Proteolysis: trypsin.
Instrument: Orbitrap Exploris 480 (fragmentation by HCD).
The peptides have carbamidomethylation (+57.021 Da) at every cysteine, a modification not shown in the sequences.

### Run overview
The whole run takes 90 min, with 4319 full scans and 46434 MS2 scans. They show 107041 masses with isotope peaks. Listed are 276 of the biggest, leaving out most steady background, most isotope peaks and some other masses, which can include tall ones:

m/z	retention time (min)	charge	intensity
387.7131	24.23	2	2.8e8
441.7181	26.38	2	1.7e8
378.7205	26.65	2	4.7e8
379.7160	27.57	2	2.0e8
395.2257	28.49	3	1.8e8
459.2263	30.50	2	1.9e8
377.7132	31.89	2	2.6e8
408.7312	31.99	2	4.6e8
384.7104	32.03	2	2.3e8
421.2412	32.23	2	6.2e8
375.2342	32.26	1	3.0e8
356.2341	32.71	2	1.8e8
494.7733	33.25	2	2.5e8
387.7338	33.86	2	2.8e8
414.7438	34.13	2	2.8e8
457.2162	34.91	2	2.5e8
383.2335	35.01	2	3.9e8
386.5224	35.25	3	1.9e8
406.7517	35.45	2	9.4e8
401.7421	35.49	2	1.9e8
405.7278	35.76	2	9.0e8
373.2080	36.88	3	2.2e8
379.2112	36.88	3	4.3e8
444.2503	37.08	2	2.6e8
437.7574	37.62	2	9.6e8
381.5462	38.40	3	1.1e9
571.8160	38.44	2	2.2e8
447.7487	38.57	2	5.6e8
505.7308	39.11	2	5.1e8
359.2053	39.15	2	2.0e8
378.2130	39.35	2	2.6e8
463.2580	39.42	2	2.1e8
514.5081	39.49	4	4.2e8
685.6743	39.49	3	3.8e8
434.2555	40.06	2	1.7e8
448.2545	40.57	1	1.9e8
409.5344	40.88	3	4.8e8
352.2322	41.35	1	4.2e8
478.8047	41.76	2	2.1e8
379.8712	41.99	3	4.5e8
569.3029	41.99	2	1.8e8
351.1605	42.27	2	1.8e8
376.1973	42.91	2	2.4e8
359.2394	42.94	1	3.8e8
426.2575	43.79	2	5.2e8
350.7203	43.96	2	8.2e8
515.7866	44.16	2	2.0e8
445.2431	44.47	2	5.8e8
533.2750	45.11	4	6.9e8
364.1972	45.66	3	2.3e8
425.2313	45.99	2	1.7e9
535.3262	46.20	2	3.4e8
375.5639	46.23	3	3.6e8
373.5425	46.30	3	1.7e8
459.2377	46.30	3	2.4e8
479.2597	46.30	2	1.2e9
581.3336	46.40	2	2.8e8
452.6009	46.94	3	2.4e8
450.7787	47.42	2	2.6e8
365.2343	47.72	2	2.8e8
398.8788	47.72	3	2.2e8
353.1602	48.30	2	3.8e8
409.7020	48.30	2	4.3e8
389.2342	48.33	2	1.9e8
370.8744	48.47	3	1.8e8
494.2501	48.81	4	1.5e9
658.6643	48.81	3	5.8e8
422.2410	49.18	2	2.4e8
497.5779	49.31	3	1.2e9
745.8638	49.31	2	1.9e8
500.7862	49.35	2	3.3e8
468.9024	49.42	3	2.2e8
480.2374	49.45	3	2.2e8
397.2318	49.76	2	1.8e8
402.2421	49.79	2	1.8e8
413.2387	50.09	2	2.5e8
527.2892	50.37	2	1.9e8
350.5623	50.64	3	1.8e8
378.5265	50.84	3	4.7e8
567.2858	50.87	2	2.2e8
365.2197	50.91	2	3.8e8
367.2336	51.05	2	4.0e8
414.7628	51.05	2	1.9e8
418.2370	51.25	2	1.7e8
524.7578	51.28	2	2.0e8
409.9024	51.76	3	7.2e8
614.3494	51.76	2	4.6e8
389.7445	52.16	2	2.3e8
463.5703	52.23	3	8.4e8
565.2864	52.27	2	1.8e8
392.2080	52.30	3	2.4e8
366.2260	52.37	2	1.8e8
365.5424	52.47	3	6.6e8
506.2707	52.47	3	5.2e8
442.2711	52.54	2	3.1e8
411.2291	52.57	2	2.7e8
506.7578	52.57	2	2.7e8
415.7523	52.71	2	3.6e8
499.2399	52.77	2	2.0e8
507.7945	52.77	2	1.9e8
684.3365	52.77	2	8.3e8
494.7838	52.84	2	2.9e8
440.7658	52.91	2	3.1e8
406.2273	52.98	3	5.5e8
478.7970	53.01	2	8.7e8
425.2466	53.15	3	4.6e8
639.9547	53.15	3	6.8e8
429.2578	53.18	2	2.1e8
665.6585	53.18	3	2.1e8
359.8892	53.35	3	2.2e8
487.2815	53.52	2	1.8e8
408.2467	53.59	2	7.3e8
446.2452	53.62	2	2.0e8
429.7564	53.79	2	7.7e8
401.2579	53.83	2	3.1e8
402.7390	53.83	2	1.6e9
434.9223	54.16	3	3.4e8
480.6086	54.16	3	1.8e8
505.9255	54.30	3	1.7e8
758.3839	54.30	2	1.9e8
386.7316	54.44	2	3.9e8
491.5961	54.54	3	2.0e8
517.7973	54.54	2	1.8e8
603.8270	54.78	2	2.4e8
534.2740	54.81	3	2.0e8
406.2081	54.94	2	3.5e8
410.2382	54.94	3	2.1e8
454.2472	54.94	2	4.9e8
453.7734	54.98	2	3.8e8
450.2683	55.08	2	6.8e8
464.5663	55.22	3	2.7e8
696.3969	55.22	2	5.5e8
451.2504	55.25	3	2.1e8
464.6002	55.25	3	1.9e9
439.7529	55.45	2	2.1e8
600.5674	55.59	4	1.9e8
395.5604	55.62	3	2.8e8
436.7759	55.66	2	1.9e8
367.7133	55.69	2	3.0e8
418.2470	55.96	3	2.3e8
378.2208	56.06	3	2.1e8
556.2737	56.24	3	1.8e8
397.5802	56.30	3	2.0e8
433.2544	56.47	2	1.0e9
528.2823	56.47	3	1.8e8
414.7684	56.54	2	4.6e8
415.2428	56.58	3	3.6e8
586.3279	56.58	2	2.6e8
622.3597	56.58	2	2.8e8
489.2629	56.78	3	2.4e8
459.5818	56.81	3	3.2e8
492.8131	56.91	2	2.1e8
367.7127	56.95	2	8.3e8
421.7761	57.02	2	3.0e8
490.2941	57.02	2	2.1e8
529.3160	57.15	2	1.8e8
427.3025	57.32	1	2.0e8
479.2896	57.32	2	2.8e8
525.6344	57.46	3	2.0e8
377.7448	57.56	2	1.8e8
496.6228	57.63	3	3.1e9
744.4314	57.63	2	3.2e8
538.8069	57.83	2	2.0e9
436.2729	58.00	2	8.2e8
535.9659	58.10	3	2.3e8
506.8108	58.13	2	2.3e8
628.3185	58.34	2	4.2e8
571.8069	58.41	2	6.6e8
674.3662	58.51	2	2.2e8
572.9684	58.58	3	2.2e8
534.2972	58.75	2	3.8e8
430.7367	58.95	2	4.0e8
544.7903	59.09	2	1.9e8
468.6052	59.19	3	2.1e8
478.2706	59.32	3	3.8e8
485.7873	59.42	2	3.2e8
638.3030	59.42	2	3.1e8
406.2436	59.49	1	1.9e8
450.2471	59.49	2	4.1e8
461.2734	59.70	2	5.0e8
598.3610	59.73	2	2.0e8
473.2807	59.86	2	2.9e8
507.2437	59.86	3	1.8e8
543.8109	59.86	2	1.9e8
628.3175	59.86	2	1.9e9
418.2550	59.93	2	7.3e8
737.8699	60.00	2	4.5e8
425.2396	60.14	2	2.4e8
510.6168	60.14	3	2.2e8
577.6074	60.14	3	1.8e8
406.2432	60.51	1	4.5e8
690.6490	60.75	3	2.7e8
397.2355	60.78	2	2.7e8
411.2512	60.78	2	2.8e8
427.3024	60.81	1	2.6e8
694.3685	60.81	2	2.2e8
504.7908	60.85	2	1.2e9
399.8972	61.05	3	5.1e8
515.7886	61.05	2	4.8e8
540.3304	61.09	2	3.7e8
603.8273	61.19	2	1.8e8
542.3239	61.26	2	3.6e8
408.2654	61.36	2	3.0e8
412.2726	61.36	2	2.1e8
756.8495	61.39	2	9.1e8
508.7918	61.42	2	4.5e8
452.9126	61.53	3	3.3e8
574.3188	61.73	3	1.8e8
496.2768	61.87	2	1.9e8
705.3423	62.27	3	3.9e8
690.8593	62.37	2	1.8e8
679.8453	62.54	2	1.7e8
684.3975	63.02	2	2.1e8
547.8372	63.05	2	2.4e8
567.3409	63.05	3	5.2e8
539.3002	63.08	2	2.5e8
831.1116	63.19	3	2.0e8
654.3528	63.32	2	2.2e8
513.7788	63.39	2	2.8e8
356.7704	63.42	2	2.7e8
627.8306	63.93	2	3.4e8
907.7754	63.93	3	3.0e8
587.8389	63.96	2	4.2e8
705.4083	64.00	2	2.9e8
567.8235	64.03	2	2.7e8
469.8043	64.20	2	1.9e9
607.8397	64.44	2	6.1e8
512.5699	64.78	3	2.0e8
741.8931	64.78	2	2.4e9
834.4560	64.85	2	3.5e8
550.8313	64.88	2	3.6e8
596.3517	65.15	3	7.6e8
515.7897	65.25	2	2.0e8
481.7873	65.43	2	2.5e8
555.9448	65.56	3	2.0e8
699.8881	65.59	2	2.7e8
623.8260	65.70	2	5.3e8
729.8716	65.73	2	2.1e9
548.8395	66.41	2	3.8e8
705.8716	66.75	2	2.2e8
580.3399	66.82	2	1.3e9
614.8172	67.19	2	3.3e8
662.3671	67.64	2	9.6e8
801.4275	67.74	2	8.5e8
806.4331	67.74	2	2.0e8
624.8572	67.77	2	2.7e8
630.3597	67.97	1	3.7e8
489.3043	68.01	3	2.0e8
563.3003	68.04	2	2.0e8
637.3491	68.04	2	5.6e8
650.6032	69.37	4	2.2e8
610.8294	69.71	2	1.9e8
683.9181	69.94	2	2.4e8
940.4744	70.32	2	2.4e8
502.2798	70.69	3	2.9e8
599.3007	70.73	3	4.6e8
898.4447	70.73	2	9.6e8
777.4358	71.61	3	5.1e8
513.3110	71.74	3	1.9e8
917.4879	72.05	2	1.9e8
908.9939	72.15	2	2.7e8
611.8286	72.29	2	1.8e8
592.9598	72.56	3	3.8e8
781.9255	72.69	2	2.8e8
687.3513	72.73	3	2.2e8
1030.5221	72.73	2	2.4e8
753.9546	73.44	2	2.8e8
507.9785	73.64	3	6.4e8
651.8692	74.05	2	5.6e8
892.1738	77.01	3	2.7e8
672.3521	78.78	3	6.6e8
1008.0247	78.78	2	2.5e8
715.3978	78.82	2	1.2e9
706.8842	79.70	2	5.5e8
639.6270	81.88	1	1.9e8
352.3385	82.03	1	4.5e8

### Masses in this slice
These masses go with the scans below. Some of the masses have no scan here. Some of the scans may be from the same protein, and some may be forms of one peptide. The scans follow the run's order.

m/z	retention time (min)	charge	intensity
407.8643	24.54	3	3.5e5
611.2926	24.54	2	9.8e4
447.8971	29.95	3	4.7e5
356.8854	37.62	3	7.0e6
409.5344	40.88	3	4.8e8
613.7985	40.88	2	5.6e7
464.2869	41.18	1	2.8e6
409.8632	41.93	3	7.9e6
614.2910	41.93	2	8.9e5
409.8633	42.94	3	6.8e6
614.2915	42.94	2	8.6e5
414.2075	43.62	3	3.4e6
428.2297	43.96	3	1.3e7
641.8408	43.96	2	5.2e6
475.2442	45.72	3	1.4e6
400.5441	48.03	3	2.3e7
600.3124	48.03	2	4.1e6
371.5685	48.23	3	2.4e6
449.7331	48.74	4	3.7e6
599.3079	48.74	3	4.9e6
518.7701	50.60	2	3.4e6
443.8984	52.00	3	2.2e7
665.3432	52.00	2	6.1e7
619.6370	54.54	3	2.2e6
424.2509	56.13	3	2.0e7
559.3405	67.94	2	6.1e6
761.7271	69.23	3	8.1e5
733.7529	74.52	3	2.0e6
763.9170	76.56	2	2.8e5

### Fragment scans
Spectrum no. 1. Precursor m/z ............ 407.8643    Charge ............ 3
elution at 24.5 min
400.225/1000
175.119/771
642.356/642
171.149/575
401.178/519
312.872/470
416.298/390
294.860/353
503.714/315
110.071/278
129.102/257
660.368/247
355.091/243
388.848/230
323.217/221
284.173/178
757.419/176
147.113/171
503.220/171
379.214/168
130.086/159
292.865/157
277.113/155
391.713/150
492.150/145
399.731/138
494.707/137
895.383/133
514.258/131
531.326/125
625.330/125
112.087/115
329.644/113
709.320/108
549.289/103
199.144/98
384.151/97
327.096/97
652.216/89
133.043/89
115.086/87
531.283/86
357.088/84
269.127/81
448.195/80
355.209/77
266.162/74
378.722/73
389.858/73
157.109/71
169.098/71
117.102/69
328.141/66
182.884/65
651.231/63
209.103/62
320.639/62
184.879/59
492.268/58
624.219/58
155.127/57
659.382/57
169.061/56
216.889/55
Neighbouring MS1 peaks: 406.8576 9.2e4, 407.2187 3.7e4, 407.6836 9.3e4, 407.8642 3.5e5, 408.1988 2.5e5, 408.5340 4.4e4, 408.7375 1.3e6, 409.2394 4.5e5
Top hit: VVQGECGHAHK [near certain, 99%]
Assigned peaks: 110.071 imm H | 129.102 y1-18 | 130.086 y1-17 | 133.043 imm C(cam) | 147.113 y1 | 171.149 a2 | 199.144 b2 | 266.162 y2-18 | 284.173 y2 | 355.209 y3 | 448.195 y8^2+ | 492.268 y4 | 503.220 y9-18^2+ | 503.714 y9-17^2+ | 549.289 y5 | 709.320 y6 | 895.383 y8

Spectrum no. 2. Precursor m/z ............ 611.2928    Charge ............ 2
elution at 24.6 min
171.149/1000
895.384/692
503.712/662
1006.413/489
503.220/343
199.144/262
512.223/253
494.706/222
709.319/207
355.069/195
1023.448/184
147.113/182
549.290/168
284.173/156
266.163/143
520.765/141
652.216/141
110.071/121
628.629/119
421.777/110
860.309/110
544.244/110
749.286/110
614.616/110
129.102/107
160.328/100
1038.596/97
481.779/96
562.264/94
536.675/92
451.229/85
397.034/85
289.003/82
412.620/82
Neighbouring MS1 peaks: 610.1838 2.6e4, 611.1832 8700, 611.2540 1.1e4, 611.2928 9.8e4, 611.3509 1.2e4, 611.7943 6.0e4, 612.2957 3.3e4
Same neutral mass as scan 1, at another charge and at about the same time. Shared peaks include that scan's b2, y1, y2, y5, y6 and y8.
Top hit: VVQGECGHAHK [near certain, 99%]
Assigned peaks: 110.071 imm H | 129.102 y1-18 | 147.113 y1 | 171.149 a2 | 199.144 b2 | 266.163 y2-18 | 284.173 y2 | 503.220 y9-18^2+ | 503.712 y9-17^2+ | 512.223 y9^2+ | 549.290 y5 | 709.319 y6 | 895.384 y8 | 1006.413 y9-17 | 1023.448 y9

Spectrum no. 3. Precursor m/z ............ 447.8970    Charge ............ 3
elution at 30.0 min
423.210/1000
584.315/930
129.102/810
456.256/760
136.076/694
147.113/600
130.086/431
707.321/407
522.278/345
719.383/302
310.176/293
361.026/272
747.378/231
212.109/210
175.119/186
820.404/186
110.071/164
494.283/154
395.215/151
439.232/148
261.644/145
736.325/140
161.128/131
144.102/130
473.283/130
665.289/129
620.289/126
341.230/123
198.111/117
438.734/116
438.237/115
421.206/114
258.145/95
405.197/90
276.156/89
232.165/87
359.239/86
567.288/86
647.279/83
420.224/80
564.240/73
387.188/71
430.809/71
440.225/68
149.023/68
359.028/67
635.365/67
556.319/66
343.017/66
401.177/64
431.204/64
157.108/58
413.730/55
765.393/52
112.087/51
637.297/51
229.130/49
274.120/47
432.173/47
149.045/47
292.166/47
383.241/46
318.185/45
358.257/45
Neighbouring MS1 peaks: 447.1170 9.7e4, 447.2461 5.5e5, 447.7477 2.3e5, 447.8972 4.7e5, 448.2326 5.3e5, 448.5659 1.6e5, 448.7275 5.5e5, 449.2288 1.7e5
Top hit: REHVLSSQEEK [near certain, 99%]
Assigned peaks: 110.071 imm H | 112.087 imm R-17 | 129.102 y1-18 | 130.086 y1-17 | 147.113 y1 | 212.109 b3^2+ | 258.145 y2-18 | 261.644 b4^2+ | 276.156 y2 | 318.185 b5^2+ | 387.188 y3-18 | 395.215 a3 | 405.197 y3 | 423.210 b3 | 432.173 internal SSQE | 494.283 a4 | 522.278 b4 | 620.289 y5 | 635.365 b5 | 707.321 y6 | 820.404 y7

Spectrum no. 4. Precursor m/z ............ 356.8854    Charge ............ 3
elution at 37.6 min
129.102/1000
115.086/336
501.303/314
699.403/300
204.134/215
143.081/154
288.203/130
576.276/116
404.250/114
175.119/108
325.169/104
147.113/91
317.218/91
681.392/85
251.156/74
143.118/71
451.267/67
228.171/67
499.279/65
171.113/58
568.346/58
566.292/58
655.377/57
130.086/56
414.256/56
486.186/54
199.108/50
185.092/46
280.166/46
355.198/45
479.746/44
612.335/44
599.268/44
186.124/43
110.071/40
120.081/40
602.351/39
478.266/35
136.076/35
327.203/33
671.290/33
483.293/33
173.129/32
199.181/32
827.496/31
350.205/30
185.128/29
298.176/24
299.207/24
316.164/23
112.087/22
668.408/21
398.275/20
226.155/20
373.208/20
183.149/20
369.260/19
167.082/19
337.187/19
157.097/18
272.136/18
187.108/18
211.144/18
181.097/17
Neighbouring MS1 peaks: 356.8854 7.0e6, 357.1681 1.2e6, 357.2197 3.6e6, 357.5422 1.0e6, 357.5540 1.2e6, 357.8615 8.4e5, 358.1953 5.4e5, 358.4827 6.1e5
Top hit: AAKVPLVQDK [likely, 75%]
Assigned peaks: 115.086 a2 | 129.102 y1-18 | 130.086 y1-17 | 143.081 b2 | 147.113 y1 | 299.207 internal AKV | 350.205 y6^2+ | 602.351 y5 | 681.392 y6-18 | 699.403 y6

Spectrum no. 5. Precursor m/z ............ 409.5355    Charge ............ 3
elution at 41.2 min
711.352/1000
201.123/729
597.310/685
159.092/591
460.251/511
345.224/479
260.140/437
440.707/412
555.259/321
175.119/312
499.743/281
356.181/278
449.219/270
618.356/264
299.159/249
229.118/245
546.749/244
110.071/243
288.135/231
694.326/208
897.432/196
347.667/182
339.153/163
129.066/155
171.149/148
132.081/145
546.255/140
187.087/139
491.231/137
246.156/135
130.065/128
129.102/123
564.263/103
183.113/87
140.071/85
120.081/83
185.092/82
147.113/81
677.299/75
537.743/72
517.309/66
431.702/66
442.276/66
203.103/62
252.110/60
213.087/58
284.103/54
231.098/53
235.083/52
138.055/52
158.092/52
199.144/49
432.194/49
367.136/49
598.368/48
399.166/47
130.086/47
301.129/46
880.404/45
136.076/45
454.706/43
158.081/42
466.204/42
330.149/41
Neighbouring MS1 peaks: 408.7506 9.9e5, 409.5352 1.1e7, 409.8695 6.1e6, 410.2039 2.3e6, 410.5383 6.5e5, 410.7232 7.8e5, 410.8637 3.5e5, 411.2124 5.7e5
Top hit: VETWNHDVAR [near certain, 99%]
Assigned peaks: 110.071 imm H | 158.092 y1-17 | 159.092 imm W | 175.119 y1 | 201.123 a2 | 203.103 internal ET-28 | 213.087 internal ET-18 | 229.118 b2 | 231.098 internal ET | 246.156 y2 | 252.110 internal NH | 260.140 internal TW-28 | 288.135 internal TW | 299.159 y5^2+ | 301.129 internal WN | 345.224 y3 | 347.667 y6-17^2+ | 356.181 y6^2+ | 367.136 internal NHD | 440.707 y7-17^2+ | 449.219 y7^2+ | 460.251 y4 | 466.204 internal NHDV | 499.743 y8^2+ | 555.259 y9-18^2+ | 564.263 y9^2+ | 597.310 y5 | 694.326 y6-17 | 711.352 y6 | 880.404 y7-17 | 897.432 y7

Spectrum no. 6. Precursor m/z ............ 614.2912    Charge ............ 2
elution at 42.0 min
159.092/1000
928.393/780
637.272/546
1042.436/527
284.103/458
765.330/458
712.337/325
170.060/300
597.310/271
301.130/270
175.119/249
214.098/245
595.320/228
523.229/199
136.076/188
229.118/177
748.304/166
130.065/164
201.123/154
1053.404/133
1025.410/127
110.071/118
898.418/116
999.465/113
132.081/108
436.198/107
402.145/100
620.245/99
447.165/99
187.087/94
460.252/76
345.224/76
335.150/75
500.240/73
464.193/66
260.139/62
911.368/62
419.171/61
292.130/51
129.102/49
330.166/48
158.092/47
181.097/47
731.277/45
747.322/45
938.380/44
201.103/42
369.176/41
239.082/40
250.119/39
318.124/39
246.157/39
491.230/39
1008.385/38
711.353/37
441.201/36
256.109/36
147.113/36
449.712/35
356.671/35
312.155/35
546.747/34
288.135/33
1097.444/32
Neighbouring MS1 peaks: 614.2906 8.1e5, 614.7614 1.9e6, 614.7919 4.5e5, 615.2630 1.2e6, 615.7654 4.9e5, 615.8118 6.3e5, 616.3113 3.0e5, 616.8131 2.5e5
Against scan 5, the neutral mass is about 0.98 Da heavier. The peaks in common include scan 5's b2, y1, y2, y3, y4 and y5. Shifted by that mass, divided by the ion's charge: scan 5's y6 to 712.337, y6^2+ to 356.671, y7 to 898.418, y7^2+ to 449.712, y8^2+ to 500.240.
Top hit: VETWN[Deamidated]HDVAR [near certain, 99%]
Assigned peaks: 110.071 imm H | 158.092 y1-17 | 159.092 imm W | 175.119 y1 | 201.123 a2 | 229.118 b2 | 246.157 y2 | 312.155 b3-18 | 330.166 b3 | 345.224 y3 | 356.671 y6^2+ | 441.201 y7-17^2+ | 449.712 y7^2+ | 460.252 y4 | 491.230 y8-18^2+ | 500.240 y8^2+ | 597.310 y5 | 712.337 y6 | 898.418 y7 | 999.465 y8

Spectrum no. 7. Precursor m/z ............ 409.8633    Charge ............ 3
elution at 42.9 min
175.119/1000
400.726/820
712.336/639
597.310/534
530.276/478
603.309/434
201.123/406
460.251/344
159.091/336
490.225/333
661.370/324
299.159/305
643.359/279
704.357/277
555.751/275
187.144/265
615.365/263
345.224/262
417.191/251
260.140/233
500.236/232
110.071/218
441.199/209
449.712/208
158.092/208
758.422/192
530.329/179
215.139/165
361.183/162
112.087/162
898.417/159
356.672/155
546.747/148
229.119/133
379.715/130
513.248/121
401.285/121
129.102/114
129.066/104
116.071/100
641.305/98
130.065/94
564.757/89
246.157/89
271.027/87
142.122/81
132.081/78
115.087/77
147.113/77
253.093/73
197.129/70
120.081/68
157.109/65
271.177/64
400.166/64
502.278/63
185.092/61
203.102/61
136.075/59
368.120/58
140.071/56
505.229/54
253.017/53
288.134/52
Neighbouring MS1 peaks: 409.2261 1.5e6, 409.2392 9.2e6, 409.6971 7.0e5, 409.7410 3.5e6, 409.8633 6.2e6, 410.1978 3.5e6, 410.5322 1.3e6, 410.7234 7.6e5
The same neutral mass as scan 6, in a different charge state. Shared peaks include scan 6's y3, y4, y5, y6, y6^2+, y7, y7^2+ and y8^2+.
Top hit: VETWN[Deamidated]HDVAR [near certain, 99%]
Assigned peaks: 110.071 imm H | 112.087 imm R-17 | 157.109 y1-18 | 158.092 y1-17 | 159.091 imm W | 175.119 y1 | 201.123 a2 | 229.119 b2 | 246.157 y2 | 253.093 internal N[Deamidated]H | 260.140 internal TW-28 | 288.134 internal TW | 299.159 y5^2+ | 345.224 y3 | 356.672 y6^2+ | 368.120 internal N[Deamidated]HD | 441.199 y7-17^2+ | 449.712 y7^2+ | 460.251 y4 | 500.236 y8^2+ | 555.751 y9-18^2+ | 564.757 y9^2+ | 597.310 y5 | 712.336 y6 | 898.417 y7

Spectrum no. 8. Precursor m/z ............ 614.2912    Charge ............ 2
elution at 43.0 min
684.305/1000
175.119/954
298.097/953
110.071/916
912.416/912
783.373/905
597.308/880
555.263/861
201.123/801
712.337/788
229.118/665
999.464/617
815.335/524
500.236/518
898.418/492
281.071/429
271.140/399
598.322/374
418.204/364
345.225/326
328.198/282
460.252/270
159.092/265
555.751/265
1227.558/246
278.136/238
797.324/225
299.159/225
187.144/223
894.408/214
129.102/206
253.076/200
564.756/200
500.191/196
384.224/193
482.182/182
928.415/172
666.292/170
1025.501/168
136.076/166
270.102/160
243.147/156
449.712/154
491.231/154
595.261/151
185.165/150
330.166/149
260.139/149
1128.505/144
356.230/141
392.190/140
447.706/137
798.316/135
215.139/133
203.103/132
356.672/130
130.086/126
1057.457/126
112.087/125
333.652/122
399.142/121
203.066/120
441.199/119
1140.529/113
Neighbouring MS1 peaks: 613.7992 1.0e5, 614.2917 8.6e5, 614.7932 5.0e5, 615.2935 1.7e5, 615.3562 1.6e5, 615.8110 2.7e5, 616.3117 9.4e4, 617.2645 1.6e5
Same precursor as scan 6. The peaks in common include scan 6's y4, y5, y6, y6^2+, y7, y7^2+, y8 and y8^2+.
Top hit: VETWN[Deamidated]HDVAR [near certain, 99%]
Assigned peaks: 110.071 imm H | 112.087 imm R-17 | 159.092 imm W | 175.119 y1 | 201.123 a2 | 229.118 b2 | 299.159 y5^2+ | 328.198 y3-17 | 330.166 b3 | 345.225 y3 | 356.672 y6^2+ | 441.199 y7-17^2+ | 449.712 y7^2+ | 460.252 y4 | 491.231 y8-18^2+ | 500.236 y8^2+ | 555.751 y9-18^2+ | 564.756 y9^2+ | 597.308 y5 | 712.337 y6 | 898.418 y7 | 999.464 y8 | 1128.505 y9

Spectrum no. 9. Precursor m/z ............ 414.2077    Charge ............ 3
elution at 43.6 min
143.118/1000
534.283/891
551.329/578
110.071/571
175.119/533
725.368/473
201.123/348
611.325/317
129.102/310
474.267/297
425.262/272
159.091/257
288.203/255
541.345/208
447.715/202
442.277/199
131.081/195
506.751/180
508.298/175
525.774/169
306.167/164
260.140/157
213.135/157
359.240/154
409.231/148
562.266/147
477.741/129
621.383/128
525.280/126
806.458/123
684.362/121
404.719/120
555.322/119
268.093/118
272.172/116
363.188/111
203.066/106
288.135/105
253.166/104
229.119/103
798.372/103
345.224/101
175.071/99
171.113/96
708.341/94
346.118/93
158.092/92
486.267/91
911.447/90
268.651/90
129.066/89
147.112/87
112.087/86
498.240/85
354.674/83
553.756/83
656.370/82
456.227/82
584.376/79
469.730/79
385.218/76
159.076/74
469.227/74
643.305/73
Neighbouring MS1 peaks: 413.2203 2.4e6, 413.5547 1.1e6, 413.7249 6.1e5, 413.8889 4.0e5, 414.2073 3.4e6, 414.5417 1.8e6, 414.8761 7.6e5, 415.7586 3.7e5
Top hit: none found

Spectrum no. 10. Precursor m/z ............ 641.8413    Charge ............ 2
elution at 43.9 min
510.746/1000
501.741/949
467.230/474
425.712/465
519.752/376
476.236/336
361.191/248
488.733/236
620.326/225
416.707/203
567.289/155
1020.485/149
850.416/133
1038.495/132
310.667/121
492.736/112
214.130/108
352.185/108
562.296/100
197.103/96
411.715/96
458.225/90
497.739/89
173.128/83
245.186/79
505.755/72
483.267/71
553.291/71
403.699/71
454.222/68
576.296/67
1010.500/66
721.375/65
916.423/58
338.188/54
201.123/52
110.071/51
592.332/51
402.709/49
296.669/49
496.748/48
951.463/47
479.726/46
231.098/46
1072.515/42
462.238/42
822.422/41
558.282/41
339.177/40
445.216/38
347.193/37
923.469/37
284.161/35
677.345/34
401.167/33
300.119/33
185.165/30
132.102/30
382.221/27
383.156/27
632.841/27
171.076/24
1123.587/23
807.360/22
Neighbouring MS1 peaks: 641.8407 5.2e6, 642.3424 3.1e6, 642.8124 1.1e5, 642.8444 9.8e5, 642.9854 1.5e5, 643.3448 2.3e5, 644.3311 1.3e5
Top hit: GRPATHTETSIL [near certain, 99%]
Assigned peaks: 110.071 imm H | 132.102 y1 | 173.128 internal SI-28 | 197.103 b2-17 | 201.123 internal SI | 214.130 b2 | 231.098 internal TE | 245.186 y2 | 310.667 b6^2+ | 352.185 b7-18^2+ | 361.191 b7^2+ | 382.221 b4 | 416.707 b8-18^2+ | 425.712 b8^2+ | 467.230 b9-18^2+ | 476.236 b9^2+ | 483.267 b5 | 510.746 b10-18^2+ | 519.752 b10^2+ | 567.289 b11-18^2+ | 576.296 b11^2+ | 592.332 a6 | 620.326 b6 | 632.841 precursor-18^2+ | 721.375 b7 | 822.422 a8 | 850.416 b8 | 923.469 a9 | 951.463 b9 | 1010.500 a10 | 1020.485 b10-18 | 1038.495 b10

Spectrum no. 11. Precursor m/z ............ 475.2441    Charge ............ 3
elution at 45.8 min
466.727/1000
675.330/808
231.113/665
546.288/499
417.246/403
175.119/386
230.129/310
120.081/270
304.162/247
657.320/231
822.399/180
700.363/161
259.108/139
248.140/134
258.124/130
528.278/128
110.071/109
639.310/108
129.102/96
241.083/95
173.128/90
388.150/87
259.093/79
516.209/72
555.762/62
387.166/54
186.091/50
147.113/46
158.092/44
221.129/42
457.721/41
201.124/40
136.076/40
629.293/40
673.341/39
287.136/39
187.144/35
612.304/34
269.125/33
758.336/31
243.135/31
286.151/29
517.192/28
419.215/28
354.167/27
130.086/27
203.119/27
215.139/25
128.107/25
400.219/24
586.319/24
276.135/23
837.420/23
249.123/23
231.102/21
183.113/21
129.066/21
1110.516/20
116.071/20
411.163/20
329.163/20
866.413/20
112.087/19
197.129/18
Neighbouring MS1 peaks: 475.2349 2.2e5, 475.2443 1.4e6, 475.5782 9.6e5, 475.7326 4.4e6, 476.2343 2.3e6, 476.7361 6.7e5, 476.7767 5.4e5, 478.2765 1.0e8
Top hit: VTLSGEHPEELGR [very likely, 90%]
Assigned peaks: 110.071 imm H | 112.087 imm R-17 | 158.092 y1-17 | 173.128 a2 | 175.119 y1 | 183.113 b2-18 | 201.124 b2 | 411.163 internal SGEH | 419.215 y7^2+ | 466.727 b9-18^2+ | 555.762 y10^2+ | 612.304 y11^2+ | 700.363 y6 | 837.420 y7 | 1110.516 y10
Probable second peptide in the scan: QFEELER [z=2] - 276.135 b2 | 304.162 y2 | 417.246 y3 | 546.288 y4 | 675.330 y5 | 822.399 y6

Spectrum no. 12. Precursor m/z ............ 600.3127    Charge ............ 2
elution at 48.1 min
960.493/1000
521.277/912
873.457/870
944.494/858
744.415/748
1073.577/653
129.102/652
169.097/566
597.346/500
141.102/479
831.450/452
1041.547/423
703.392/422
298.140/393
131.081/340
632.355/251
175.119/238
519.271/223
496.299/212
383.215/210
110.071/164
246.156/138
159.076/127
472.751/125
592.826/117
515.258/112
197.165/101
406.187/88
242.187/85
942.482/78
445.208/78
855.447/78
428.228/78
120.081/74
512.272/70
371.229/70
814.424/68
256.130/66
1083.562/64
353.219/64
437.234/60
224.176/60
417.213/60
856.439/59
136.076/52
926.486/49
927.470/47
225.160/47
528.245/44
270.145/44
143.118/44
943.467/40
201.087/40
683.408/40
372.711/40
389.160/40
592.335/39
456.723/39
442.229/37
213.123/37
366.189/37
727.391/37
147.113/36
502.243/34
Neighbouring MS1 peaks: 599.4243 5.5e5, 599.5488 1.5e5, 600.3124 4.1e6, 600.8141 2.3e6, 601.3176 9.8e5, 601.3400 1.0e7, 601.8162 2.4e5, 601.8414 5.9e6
Top hit: SAPAEFTLHAR [near certain, 99%]
Assigned peaks: 110.071 imm H | 120.081 imm F | 131.081 a2 | 141.102 internal AP-28 | 159.076 b2 | 169.097 internal AP | 175.119 y1 | 201.087 internal AE | 246.156 y2 | 256.130 b3 | 298.140 internal PAE | 366.189 y3-17 | 372.711 y6^2+ | 383.215 y3 | 428.228 y7-18^2+ | 437.234 y7^2+ | 445.208 internal PAEF | 472.751 y8^2+ | 496.299 y4 | 512.272 y9-18^2+ | 521.277 y9^2+ | 597.346 y5 | 727.391 y6-17 | 744.415 y6 | 855.447 y7-18 | 856.439 y7-17 | 873.457 y7 | 926.486 y8-18 | 927.470 y8-17 | 944.494 y8 | 1041.547 y9

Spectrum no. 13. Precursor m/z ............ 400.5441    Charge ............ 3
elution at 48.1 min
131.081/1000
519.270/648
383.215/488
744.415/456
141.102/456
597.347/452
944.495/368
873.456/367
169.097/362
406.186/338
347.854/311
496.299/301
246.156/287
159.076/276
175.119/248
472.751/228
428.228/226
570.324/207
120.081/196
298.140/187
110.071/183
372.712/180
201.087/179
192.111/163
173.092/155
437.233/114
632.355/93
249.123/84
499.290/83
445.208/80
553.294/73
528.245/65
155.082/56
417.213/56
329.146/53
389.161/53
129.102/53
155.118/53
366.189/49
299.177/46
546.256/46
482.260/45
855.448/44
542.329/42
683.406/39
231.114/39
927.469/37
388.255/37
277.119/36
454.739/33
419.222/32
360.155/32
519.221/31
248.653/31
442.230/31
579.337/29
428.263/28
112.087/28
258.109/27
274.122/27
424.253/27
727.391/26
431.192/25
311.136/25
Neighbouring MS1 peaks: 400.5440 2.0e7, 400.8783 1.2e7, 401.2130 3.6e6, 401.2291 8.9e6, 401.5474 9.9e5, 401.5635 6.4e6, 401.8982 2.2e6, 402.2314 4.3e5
The same neutral mass as scan 12, in a different charge state and at about the same time. Shared peaks include scan 12's y4, y5, y6, y6^2+, y7, y7^2+, y8 and y8^2+.
Top hit: SAPAEFTLHAR [near certain, 99%]
Assigned peaks: 110.071 imm H | 112.087 imm R-17 | 120.081 imm F | 131.081 a2 | 141.102 internal AP-28 | 159.076 b2 | 169.097 internal AP | 173.092 internal AE-28 | 175.119 y1 | 192.111 y3^2+ | 201.087 internal AE | 231.114 internal FT-18 | 246.156 y2 | 248.653 y4^2+ | 249.123 internal FT | 277.119 internal EF | 298.140 internal PAE | 299.177 y5^2+ | 347.854 y9^3+ | 366.189 y3-17 | 372.712 y6^2+ | 383.215 y3 | 428.228 y7-18^2+ | 437.233 y7^2+ | 445.208 internal PAEF | 472.751 y8^2+ | 496.299 y4 | 546.256 internal PAEFT | 579.337 y5-18 | 597.347 y5 | 727.391 y6-17 | 744.415 y6 | 855.448 y7-18 | 873.456 y7 | 927.469 y8-17 | 944.495 y8
Probable second peptide in the scan: KLEQAILCAR [z=3] - 406.186 y3 | 499.290 b4 | 519.270 y4 | 570.324 b5 | 632.355 y5 | 683.406 b6

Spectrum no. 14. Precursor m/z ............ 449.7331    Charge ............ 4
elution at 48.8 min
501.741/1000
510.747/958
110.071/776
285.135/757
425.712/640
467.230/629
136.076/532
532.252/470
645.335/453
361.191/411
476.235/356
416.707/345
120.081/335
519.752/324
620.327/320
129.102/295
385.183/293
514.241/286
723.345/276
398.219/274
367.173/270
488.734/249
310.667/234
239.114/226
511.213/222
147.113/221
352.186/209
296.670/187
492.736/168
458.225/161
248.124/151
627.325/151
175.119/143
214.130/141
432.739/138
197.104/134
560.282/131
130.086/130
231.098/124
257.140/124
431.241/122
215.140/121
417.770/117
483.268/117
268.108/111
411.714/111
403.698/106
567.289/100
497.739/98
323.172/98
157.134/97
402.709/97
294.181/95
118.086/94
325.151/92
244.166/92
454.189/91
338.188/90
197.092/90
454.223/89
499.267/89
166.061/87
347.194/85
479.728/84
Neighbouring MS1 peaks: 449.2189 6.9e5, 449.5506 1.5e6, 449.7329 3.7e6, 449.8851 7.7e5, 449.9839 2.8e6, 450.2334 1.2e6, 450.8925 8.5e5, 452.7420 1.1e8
Relative to scan 10, the neutral mass is about 513.24 Da heavier. The peaks in common include scan 10's b2, b5, b6, b6^2+, b7^2+, b8^2+, b9^2+ and b10^2+. Shifted by that mass: scan 10's y1 to 645.335 (y5 here).
Top hit: GRPATHTETSILFHTQ [near certain, 99%]
Assigned peaks: 110.071 imm H | 120.081 imm F | 197.104 b2-17 | 214.130 b2 | 231.098 y2-17 | 239.114 internal TH | 248.124 y2 | 257.140 internal FH-28 | 285.135 internal FH | 310.667 b6^2+ | 323.172 y5^2+ | 352.186 b7-18^2+ | 361.191 b7^2+ | 367.173 y3-18 | 385.183 y3 | 398.219 internal LFH | 416.707 b8-18^2+ | 425.712 b8^2+ | 467.230 b9-18^2+ | 476.235 b9^2+ | 483.268 b5 | 499.267 internal LFHT | 510.747 b10-18^2+ | 514.241 y4-18 | 519.752 b10^2+ | 532.252 y4 | 567.289 b11-18^2+ | 620.327 b6 | 627.325 y5-18 | 645.335 y5

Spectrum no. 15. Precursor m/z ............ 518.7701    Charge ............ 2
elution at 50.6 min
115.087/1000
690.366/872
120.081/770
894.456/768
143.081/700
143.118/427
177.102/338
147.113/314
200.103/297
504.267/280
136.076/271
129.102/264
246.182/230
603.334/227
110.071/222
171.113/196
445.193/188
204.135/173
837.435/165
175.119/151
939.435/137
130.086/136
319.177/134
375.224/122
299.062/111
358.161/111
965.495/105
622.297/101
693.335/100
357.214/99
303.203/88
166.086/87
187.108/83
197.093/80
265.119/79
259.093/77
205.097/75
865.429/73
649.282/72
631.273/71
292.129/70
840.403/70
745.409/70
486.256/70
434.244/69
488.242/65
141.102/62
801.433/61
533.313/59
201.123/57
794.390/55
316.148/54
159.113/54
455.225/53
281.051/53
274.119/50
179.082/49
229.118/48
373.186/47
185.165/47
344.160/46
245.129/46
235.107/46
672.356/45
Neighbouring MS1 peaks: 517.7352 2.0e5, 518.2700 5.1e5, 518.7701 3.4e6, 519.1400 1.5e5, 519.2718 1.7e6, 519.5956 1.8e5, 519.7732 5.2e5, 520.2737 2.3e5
Top hit: AAGFSVEEVK [near certain, 99%]
Assigned peaks: 115.087 a2 | 120.081 imm F | 129.102 y1-18 | 130.086 y1-17 | 143.081 b2 | 147.113 y1 | 159.113 internal SV-28 | 177.102 internal GF-28 | 187.108 internal SV | 200.103 b3 | 201.123 internal VE-28 | 205.097 internal GF | 229.118 internal VE | 235.107 internal FS | 246.182 y2 | 259.093 internal EE | 274.119 internal GFS-18 | 292.129 internal GFS | 316.148 internal SVE | 357.214 y3-18 | 358.161 internal VEE | 375.224 y3 | 445.193 internal SVEE | 486.256 y4-18 | 504.267 y4 | 603.334 y5 | 672.356 y6-18 | 690.366 y6 | 837.435 y7 | 894.456 y8 | 965.495 y9
Probable second peptide in the scan: GLANM[Oxidation]VMVGK [z=2] - 171.113 b2 | 204.135 y2 | 303.203 y3 | 434.244 y4 | 533.313 y5 | 794.390 y7 | 865.429 y8

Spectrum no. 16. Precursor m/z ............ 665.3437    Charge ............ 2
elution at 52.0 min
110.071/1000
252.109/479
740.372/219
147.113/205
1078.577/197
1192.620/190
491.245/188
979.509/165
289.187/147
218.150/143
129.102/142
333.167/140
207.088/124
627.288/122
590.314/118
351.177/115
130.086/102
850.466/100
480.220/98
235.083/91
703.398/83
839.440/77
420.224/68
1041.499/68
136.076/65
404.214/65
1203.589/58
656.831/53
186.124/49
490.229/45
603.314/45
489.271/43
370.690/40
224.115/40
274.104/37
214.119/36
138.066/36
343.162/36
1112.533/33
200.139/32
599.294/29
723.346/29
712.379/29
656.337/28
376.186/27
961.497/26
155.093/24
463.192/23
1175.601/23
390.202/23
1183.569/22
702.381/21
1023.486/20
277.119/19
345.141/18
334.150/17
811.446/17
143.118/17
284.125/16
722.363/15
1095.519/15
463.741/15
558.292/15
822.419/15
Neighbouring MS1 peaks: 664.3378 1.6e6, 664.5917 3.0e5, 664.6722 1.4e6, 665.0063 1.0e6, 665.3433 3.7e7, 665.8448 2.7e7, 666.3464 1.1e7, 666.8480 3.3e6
Top hit: HNVEFLVSDAAK [near certain, 99%]
Assigned peaks: 110.071 imm H | 129.102 y1-18 | 130.086 y1-17 | 147.113 y1 | 186.124 internal NV-28 | 200.139 y2-18 | 214.119 internal NV | 218.150 y2 | 224.115 a2 | 235.083 b2-17 | 252.109 b2 | 274.104 internal SDA | 277.119 internal EF | 289.187 y3 | 333.167 b3-18 | 334.150 b3-17 | 343.162 internal NVE | 345.141 internal SDAA | 351.177 b3 | 370.690 b6^2+ | 376.186 internal VEF | 390.202 internal EFL | 404.214 y4 | 420.224 b7^2+ | 463.192 b4-17 | 463.741 b8^2+ | 480.220 b4 | 489.271 internal VEFL | 490.229 internal NVEF | 491.245 y5 | 590.314 y6 | 599.294 a5 | 627.288 b5 | 656.337 precursor-18^2+ | 656.831 precursor-17^2+ | 703.398 y7 | 712.379 a6 | 722.363 b6-18 | 723.346 b6-17 | 740.372 b6 | 811.446 a7 | 822.419 b7-17 | 839.440 b7 | 850.466 y8 | 961.497 y9-18 | 979.509 y9 | 1023.486 b9-18 | 1041.499 b9 | 1078.577 y10 | 1095.519 b10-17 | 1112.533 b10 | 1175.601 y11-17 | 1183.569 b11 | 1192.620 y11

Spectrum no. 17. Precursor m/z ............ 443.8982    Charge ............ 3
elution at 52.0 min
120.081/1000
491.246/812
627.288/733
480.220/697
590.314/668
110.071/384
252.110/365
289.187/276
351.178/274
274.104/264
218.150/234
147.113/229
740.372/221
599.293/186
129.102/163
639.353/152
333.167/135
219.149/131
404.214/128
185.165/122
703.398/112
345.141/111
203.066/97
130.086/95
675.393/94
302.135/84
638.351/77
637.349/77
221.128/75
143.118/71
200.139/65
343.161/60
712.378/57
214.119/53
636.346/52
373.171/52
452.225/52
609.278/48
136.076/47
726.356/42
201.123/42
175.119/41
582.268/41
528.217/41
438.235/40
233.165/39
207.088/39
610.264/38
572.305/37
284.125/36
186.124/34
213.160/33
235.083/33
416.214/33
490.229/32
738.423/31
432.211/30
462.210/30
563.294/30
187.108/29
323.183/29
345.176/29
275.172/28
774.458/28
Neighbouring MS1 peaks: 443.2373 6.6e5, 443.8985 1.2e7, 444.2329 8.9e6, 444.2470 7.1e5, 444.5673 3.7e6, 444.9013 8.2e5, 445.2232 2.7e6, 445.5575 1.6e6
Same neutral mass as scan 16, at another charge and at about the same time. Recurring here: scan 16's b6, y1, y2, y3, y4, y5, y6 and y7.
Top hit: HNVEFLVSDAAK [near certain, 99%]
Assigned peaks: 110.071 imm H | 120.081 imm F | 129.102 y1-18 | 130.086 y1-17 | 147.113 y1 | 185.165 internal LV-28 | 186.124 internal NV-28 | 187.108 internal VS | 200.139 y2-18 | 201.123 y2-17 | 203.066 internal SD | 213.160 internal LV | 214.119 internal NV | 218.150 y2 | 235.083 b2-17 | 252.110 b2 | 274.104 internal SDA | 284.125 internal VSD-18 | 289.187 y3 | 302.135 internal VSD | 323.183 a3 | 333.167 b3-18 | 343.161 internal NVE | 345.141 internal SDAA | 351.178 b3 | 373.171 internal VSDA | 404.214 y4 | 452.225 a4 | 462.210 b4-18 | 480.220 b4 | 490.229 internal NVEF | 491.246 y5 | 572.305 y6-18 | 590.314 y6 | 599.293 a5 | 609.278 b5-18 | 610.264 b5-17 | 627.288 b5 | 703.398 y7 | 712.378 a6 | 740.372 b6

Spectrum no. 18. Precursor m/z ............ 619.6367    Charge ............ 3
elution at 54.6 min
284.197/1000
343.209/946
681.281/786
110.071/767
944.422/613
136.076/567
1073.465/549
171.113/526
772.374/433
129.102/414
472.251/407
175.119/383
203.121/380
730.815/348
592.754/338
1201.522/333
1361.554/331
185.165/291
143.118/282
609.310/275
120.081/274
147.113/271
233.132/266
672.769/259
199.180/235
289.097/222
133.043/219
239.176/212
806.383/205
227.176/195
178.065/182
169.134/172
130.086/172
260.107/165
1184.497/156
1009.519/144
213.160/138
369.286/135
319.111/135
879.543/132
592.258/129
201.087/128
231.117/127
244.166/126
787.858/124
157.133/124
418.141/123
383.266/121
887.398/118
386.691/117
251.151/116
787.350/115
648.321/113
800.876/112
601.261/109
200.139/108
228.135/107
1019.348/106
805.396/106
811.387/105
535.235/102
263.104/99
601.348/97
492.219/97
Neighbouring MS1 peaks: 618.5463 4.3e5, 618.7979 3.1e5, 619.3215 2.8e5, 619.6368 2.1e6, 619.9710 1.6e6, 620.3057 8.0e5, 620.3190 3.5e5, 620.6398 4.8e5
Top hit: IGLLVCQEGDYHEPAR [near certain, 99%]
Assigned peaks: 110.071 imm H | 133.043 imm C(cam) | 136.076 imm Y | 143.118 a2 | 171.113 b2 | 175.119 y1 | 185.165 internal LV-28 | 199.180 internal LL-28 | 213.160 internal LV | 227.176 internal LL | 260.107 internal VC | 284.197 b3 | 289.097 internal CQ | 343.209 y3 | 383.266 internal GLLV | 386.691 y6^2+ | 418.141 internal CQE | 472.251 y4 | 592.258 y10-18^2+ | 592.754 y10-17^2+ | 601.261 y10^2+ | 609.310 y5 | 672.769 y11-17^2+ | 681.281 y11^2+ | 730.815 y12^2+ | 772.374 y6 | 787.350 y13^2+ | 787.858 y13^2+ isotope | 806.383 b14^2+ | 887.398 y7 | 944.422 y8 | 1073.465 y9 | 1184.497 y10-17 | 1201.522 y10 | 1361.554 y11

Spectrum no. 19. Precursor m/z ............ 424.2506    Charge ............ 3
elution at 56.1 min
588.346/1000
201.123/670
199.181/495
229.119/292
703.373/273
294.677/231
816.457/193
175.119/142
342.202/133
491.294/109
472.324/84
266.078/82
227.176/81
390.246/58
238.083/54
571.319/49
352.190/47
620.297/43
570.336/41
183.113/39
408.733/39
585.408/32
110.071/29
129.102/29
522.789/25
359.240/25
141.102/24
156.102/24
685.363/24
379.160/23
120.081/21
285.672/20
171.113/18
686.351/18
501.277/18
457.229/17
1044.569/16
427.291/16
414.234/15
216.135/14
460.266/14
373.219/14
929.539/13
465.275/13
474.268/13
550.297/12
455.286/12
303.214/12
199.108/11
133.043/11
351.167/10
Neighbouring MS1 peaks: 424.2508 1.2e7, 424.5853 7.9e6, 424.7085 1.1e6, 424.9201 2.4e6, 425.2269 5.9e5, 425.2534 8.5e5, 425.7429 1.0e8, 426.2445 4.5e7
Top hit: unidentified

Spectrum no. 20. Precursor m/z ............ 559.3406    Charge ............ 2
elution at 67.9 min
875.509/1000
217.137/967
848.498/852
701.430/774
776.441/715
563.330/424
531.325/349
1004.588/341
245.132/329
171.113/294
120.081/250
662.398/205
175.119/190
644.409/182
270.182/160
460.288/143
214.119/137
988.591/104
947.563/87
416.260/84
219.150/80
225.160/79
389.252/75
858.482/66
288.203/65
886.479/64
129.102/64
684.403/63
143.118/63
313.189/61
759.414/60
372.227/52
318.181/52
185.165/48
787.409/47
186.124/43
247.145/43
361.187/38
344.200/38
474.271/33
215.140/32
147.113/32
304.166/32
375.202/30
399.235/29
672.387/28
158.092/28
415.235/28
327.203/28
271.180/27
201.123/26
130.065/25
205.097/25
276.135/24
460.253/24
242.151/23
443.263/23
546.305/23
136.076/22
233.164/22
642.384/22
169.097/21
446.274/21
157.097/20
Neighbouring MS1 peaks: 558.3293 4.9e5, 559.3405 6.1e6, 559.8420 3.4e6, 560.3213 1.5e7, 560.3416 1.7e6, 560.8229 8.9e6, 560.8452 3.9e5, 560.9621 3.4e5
Top hit: IGVFGLAATIR [near certain, 99%]
Assigned peaks: 120.081 imm F | 129.102 internal GV-28 | 143.118 a2 | 157.097 internal GV | 158.092 y1-17 | 171.113 b2 | 175.119 y1 | 205.097 internal FG | 215.140 internal TI | 219.150 internal VF-28 | 242.151 internal GLA | 247.145 internal VF | 270.182 b3 | 271.180 y2-17 | 288.203 y2 | 304.166 internal GVF | 313.189 internal GLAA | 318.181 internal FGL | 361.187 internal GVFG | 372.227 y3-17 | 389.252 y3 | 399.235 b4-18 | 443.263 y4-17 | 446.274 a5 | 460.288 y4 | 474.271 b5 | 531.325 y5 | 644.409 y6 | 684.403 y7-17 | 701.430 y7 | 848.498 y8 | 947.563 y9 | 1004.588 y10

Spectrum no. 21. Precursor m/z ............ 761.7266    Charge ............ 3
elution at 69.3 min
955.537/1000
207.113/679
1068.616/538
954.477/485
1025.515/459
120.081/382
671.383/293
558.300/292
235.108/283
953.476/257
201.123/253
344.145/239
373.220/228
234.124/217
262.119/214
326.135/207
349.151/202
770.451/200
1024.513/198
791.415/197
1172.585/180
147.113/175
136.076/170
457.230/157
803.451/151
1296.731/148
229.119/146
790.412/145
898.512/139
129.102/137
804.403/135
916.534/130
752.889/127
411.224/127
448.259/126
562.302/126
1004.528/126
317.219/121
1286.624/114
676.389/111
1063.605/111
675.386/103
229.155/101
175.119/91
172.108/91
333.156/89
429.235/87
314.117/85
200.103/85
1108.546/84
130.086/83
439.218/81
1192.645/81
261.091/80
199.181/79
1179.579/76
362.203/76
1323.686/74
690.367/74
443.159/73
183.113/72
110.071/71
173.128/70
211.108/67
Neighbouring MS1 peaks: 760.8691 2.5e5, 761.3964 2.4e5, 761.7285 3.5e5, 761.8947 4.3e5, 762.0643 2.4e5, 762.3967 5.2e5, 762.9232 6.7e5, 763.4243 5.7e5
Top hit: IAVMHVGAEAEAVSIAEELSQK with an M+1 precursor [likely, 70%]
Assigned peaks: 110.071 imm H | 129.102 y1-18 | 130.086 y1-17 | 147.113 y1 | 362.203 y3 | 804.403 y7 | 1004.528 y9 | 1108.546 b11 | 1179.579 b12

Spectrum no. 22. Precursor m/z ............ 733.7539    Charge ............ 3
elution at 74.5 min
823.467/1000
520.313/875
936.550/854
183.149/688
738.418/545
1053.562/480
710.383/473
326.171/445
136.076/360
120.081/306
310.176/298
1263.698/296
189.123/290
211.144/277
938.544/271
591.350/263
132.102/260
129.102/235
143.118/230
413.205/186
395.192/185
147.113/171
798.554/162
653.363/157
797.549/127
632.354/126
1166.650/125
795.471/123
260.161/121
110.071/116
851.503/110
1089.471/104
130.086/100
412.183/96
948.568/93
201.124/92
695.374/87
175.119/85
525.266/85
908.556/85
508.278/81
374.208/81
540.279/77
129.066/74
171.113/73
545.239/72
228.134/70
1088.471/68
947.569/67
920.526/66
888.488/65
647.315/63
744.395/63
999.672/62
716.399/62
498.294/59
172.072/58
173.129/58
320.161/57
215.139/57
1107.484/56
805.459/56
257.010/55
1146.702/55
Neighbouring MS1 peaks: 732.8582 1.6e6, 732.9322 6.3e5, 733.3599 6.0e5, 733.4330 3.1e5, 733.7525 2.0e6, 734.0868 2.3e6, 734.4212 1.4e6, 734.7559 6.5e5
Top hit: KPDQAIGIIPIDSIFAPIYK [near certain, 99%]
Assigned peaks: 120.081 imm F | 129.102 y1-18 | 130.086 y1-17 | 136.076 imm Y | 143.118 internal IG-28 | 147.113 y1 | 171.113 internal IG | 173.129 internal SI-28 | 183.149 internal IP-28 | 201.124 internal SI | 211.144 internal IP | 310.176 y2 | 326.171 internal PID | 374.208 internal PIY | 412.183 internal PDQA | 413.205 internal PIDS | 520.313 y4 | 525.266 internal PDQAI | 540.279 b5 | 591.350 y5 | 632.354 y11^2+ | 653.363 b6 | 710.383 b7 | 738.418 y6 | 795.471 a8 | 805.459 b8-18 | 823.467 b8 | 851.503 y7 | 908.556 a9 | 920.526 y8-18 | 936.550 b9 | 938.544 y8 | 1053.562 y9 | 1166.650 y10 | 1263.698 y11

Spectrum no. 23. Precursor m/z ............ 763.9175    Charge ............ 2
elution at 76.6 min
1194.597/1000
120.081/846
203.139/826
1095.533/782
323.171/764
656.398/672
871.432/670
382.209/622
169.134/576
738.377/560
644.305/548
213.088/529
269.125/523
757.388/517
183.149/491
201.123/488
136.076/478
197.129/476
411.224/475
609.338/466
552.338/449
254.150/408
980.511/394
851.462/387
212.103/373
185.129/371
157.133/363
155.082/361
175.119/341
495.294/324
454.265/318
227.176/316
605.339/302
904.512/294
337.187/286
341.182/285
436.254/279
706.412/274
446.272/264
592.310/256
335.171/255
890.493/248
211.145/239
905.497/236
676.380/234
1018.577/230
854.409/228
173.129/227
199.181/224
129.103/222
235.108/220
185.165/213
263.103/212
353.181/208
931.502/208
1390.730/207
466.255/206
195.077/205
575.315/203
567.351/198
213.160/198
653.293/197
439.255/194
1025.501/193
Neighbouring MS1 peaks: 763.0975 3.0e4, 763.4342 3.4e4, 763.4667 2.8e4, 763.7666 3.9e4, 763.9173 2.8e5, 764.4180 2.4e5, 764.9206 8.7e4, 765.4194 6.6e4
Top hit: FDPNGILNPGVSLLA [very likely, 85%]
Assigned peaks: 120.081 imm F | 185.129 y2-18 | 203.139 y2 | 235.108 a2 | 254.150 internal PGV | 263.103 b2 | 269.125 internal PNG | 341.182 internal PGVS | 382.209 internal PNGI | 454.265 internal PGVSL | 495.294 internal PNGIL | 567.351 internal PGVSLL | 609.338 internal PNGILN | 644.305 b6 | 656.398 y7 | 757.388 b7 | 854.409 b8-17 | 871.432 b8 | 1025.501 b10

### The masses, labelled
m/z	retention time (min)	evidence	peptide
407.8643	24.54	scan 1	VVQGECGHAHK
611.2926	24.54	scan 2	VVQGECGHAHK
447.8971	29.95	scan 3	REHVLSSQEEK
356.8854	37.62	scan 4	AAKVPLVQDK (uncertain)
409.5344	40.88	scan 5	VETWNHDVAR
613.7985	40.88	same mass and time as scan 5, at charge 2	VETWNHDVAR
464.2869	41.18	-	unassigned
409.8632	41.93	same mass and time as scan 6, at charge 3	VETWN[Deamidated]HDVAR
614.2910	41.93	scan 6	VETWN[Deamidated]HDVAR
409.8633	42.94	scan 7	VETWN[Deamidated]HDVAR
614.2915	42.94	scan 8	VETWN[Deamidated]HDVAR
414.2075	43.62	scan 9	unassigned
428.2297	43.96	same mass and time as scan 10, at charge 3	GRPATHTETSIL
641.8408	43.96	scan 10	GRPATHTETSIL
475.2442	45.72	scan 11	VTLSGEHPEELGR
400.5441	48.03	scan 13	SAPAEFTLHAR
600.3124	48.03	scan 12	SAPAEFTLHAR
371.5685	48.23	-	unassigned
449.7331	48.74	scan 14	GRPATHTETSILFHTQ
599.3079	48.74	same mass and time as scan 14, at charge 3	GRPATHTETSILFHTQ
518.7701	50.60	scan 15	AAGFSVEEVK
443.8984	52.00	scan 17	HNVEFLVSDAAK
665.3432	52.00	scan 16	HNVEFLVSDAAK
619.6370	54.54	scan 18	IGLLVCQEGDYHEPAR
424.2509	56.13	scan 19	unassigned
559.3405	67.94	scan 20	IGVFGLAATIR
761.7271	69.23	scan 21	IAVMHVGAEAEAVSIAEELSQK with an M+1 precursor (uncertain)
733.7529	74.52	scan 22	KPDQAIGIIPIDSIFAPIYK
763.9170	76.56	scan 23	FDPNGILNPGVSLLA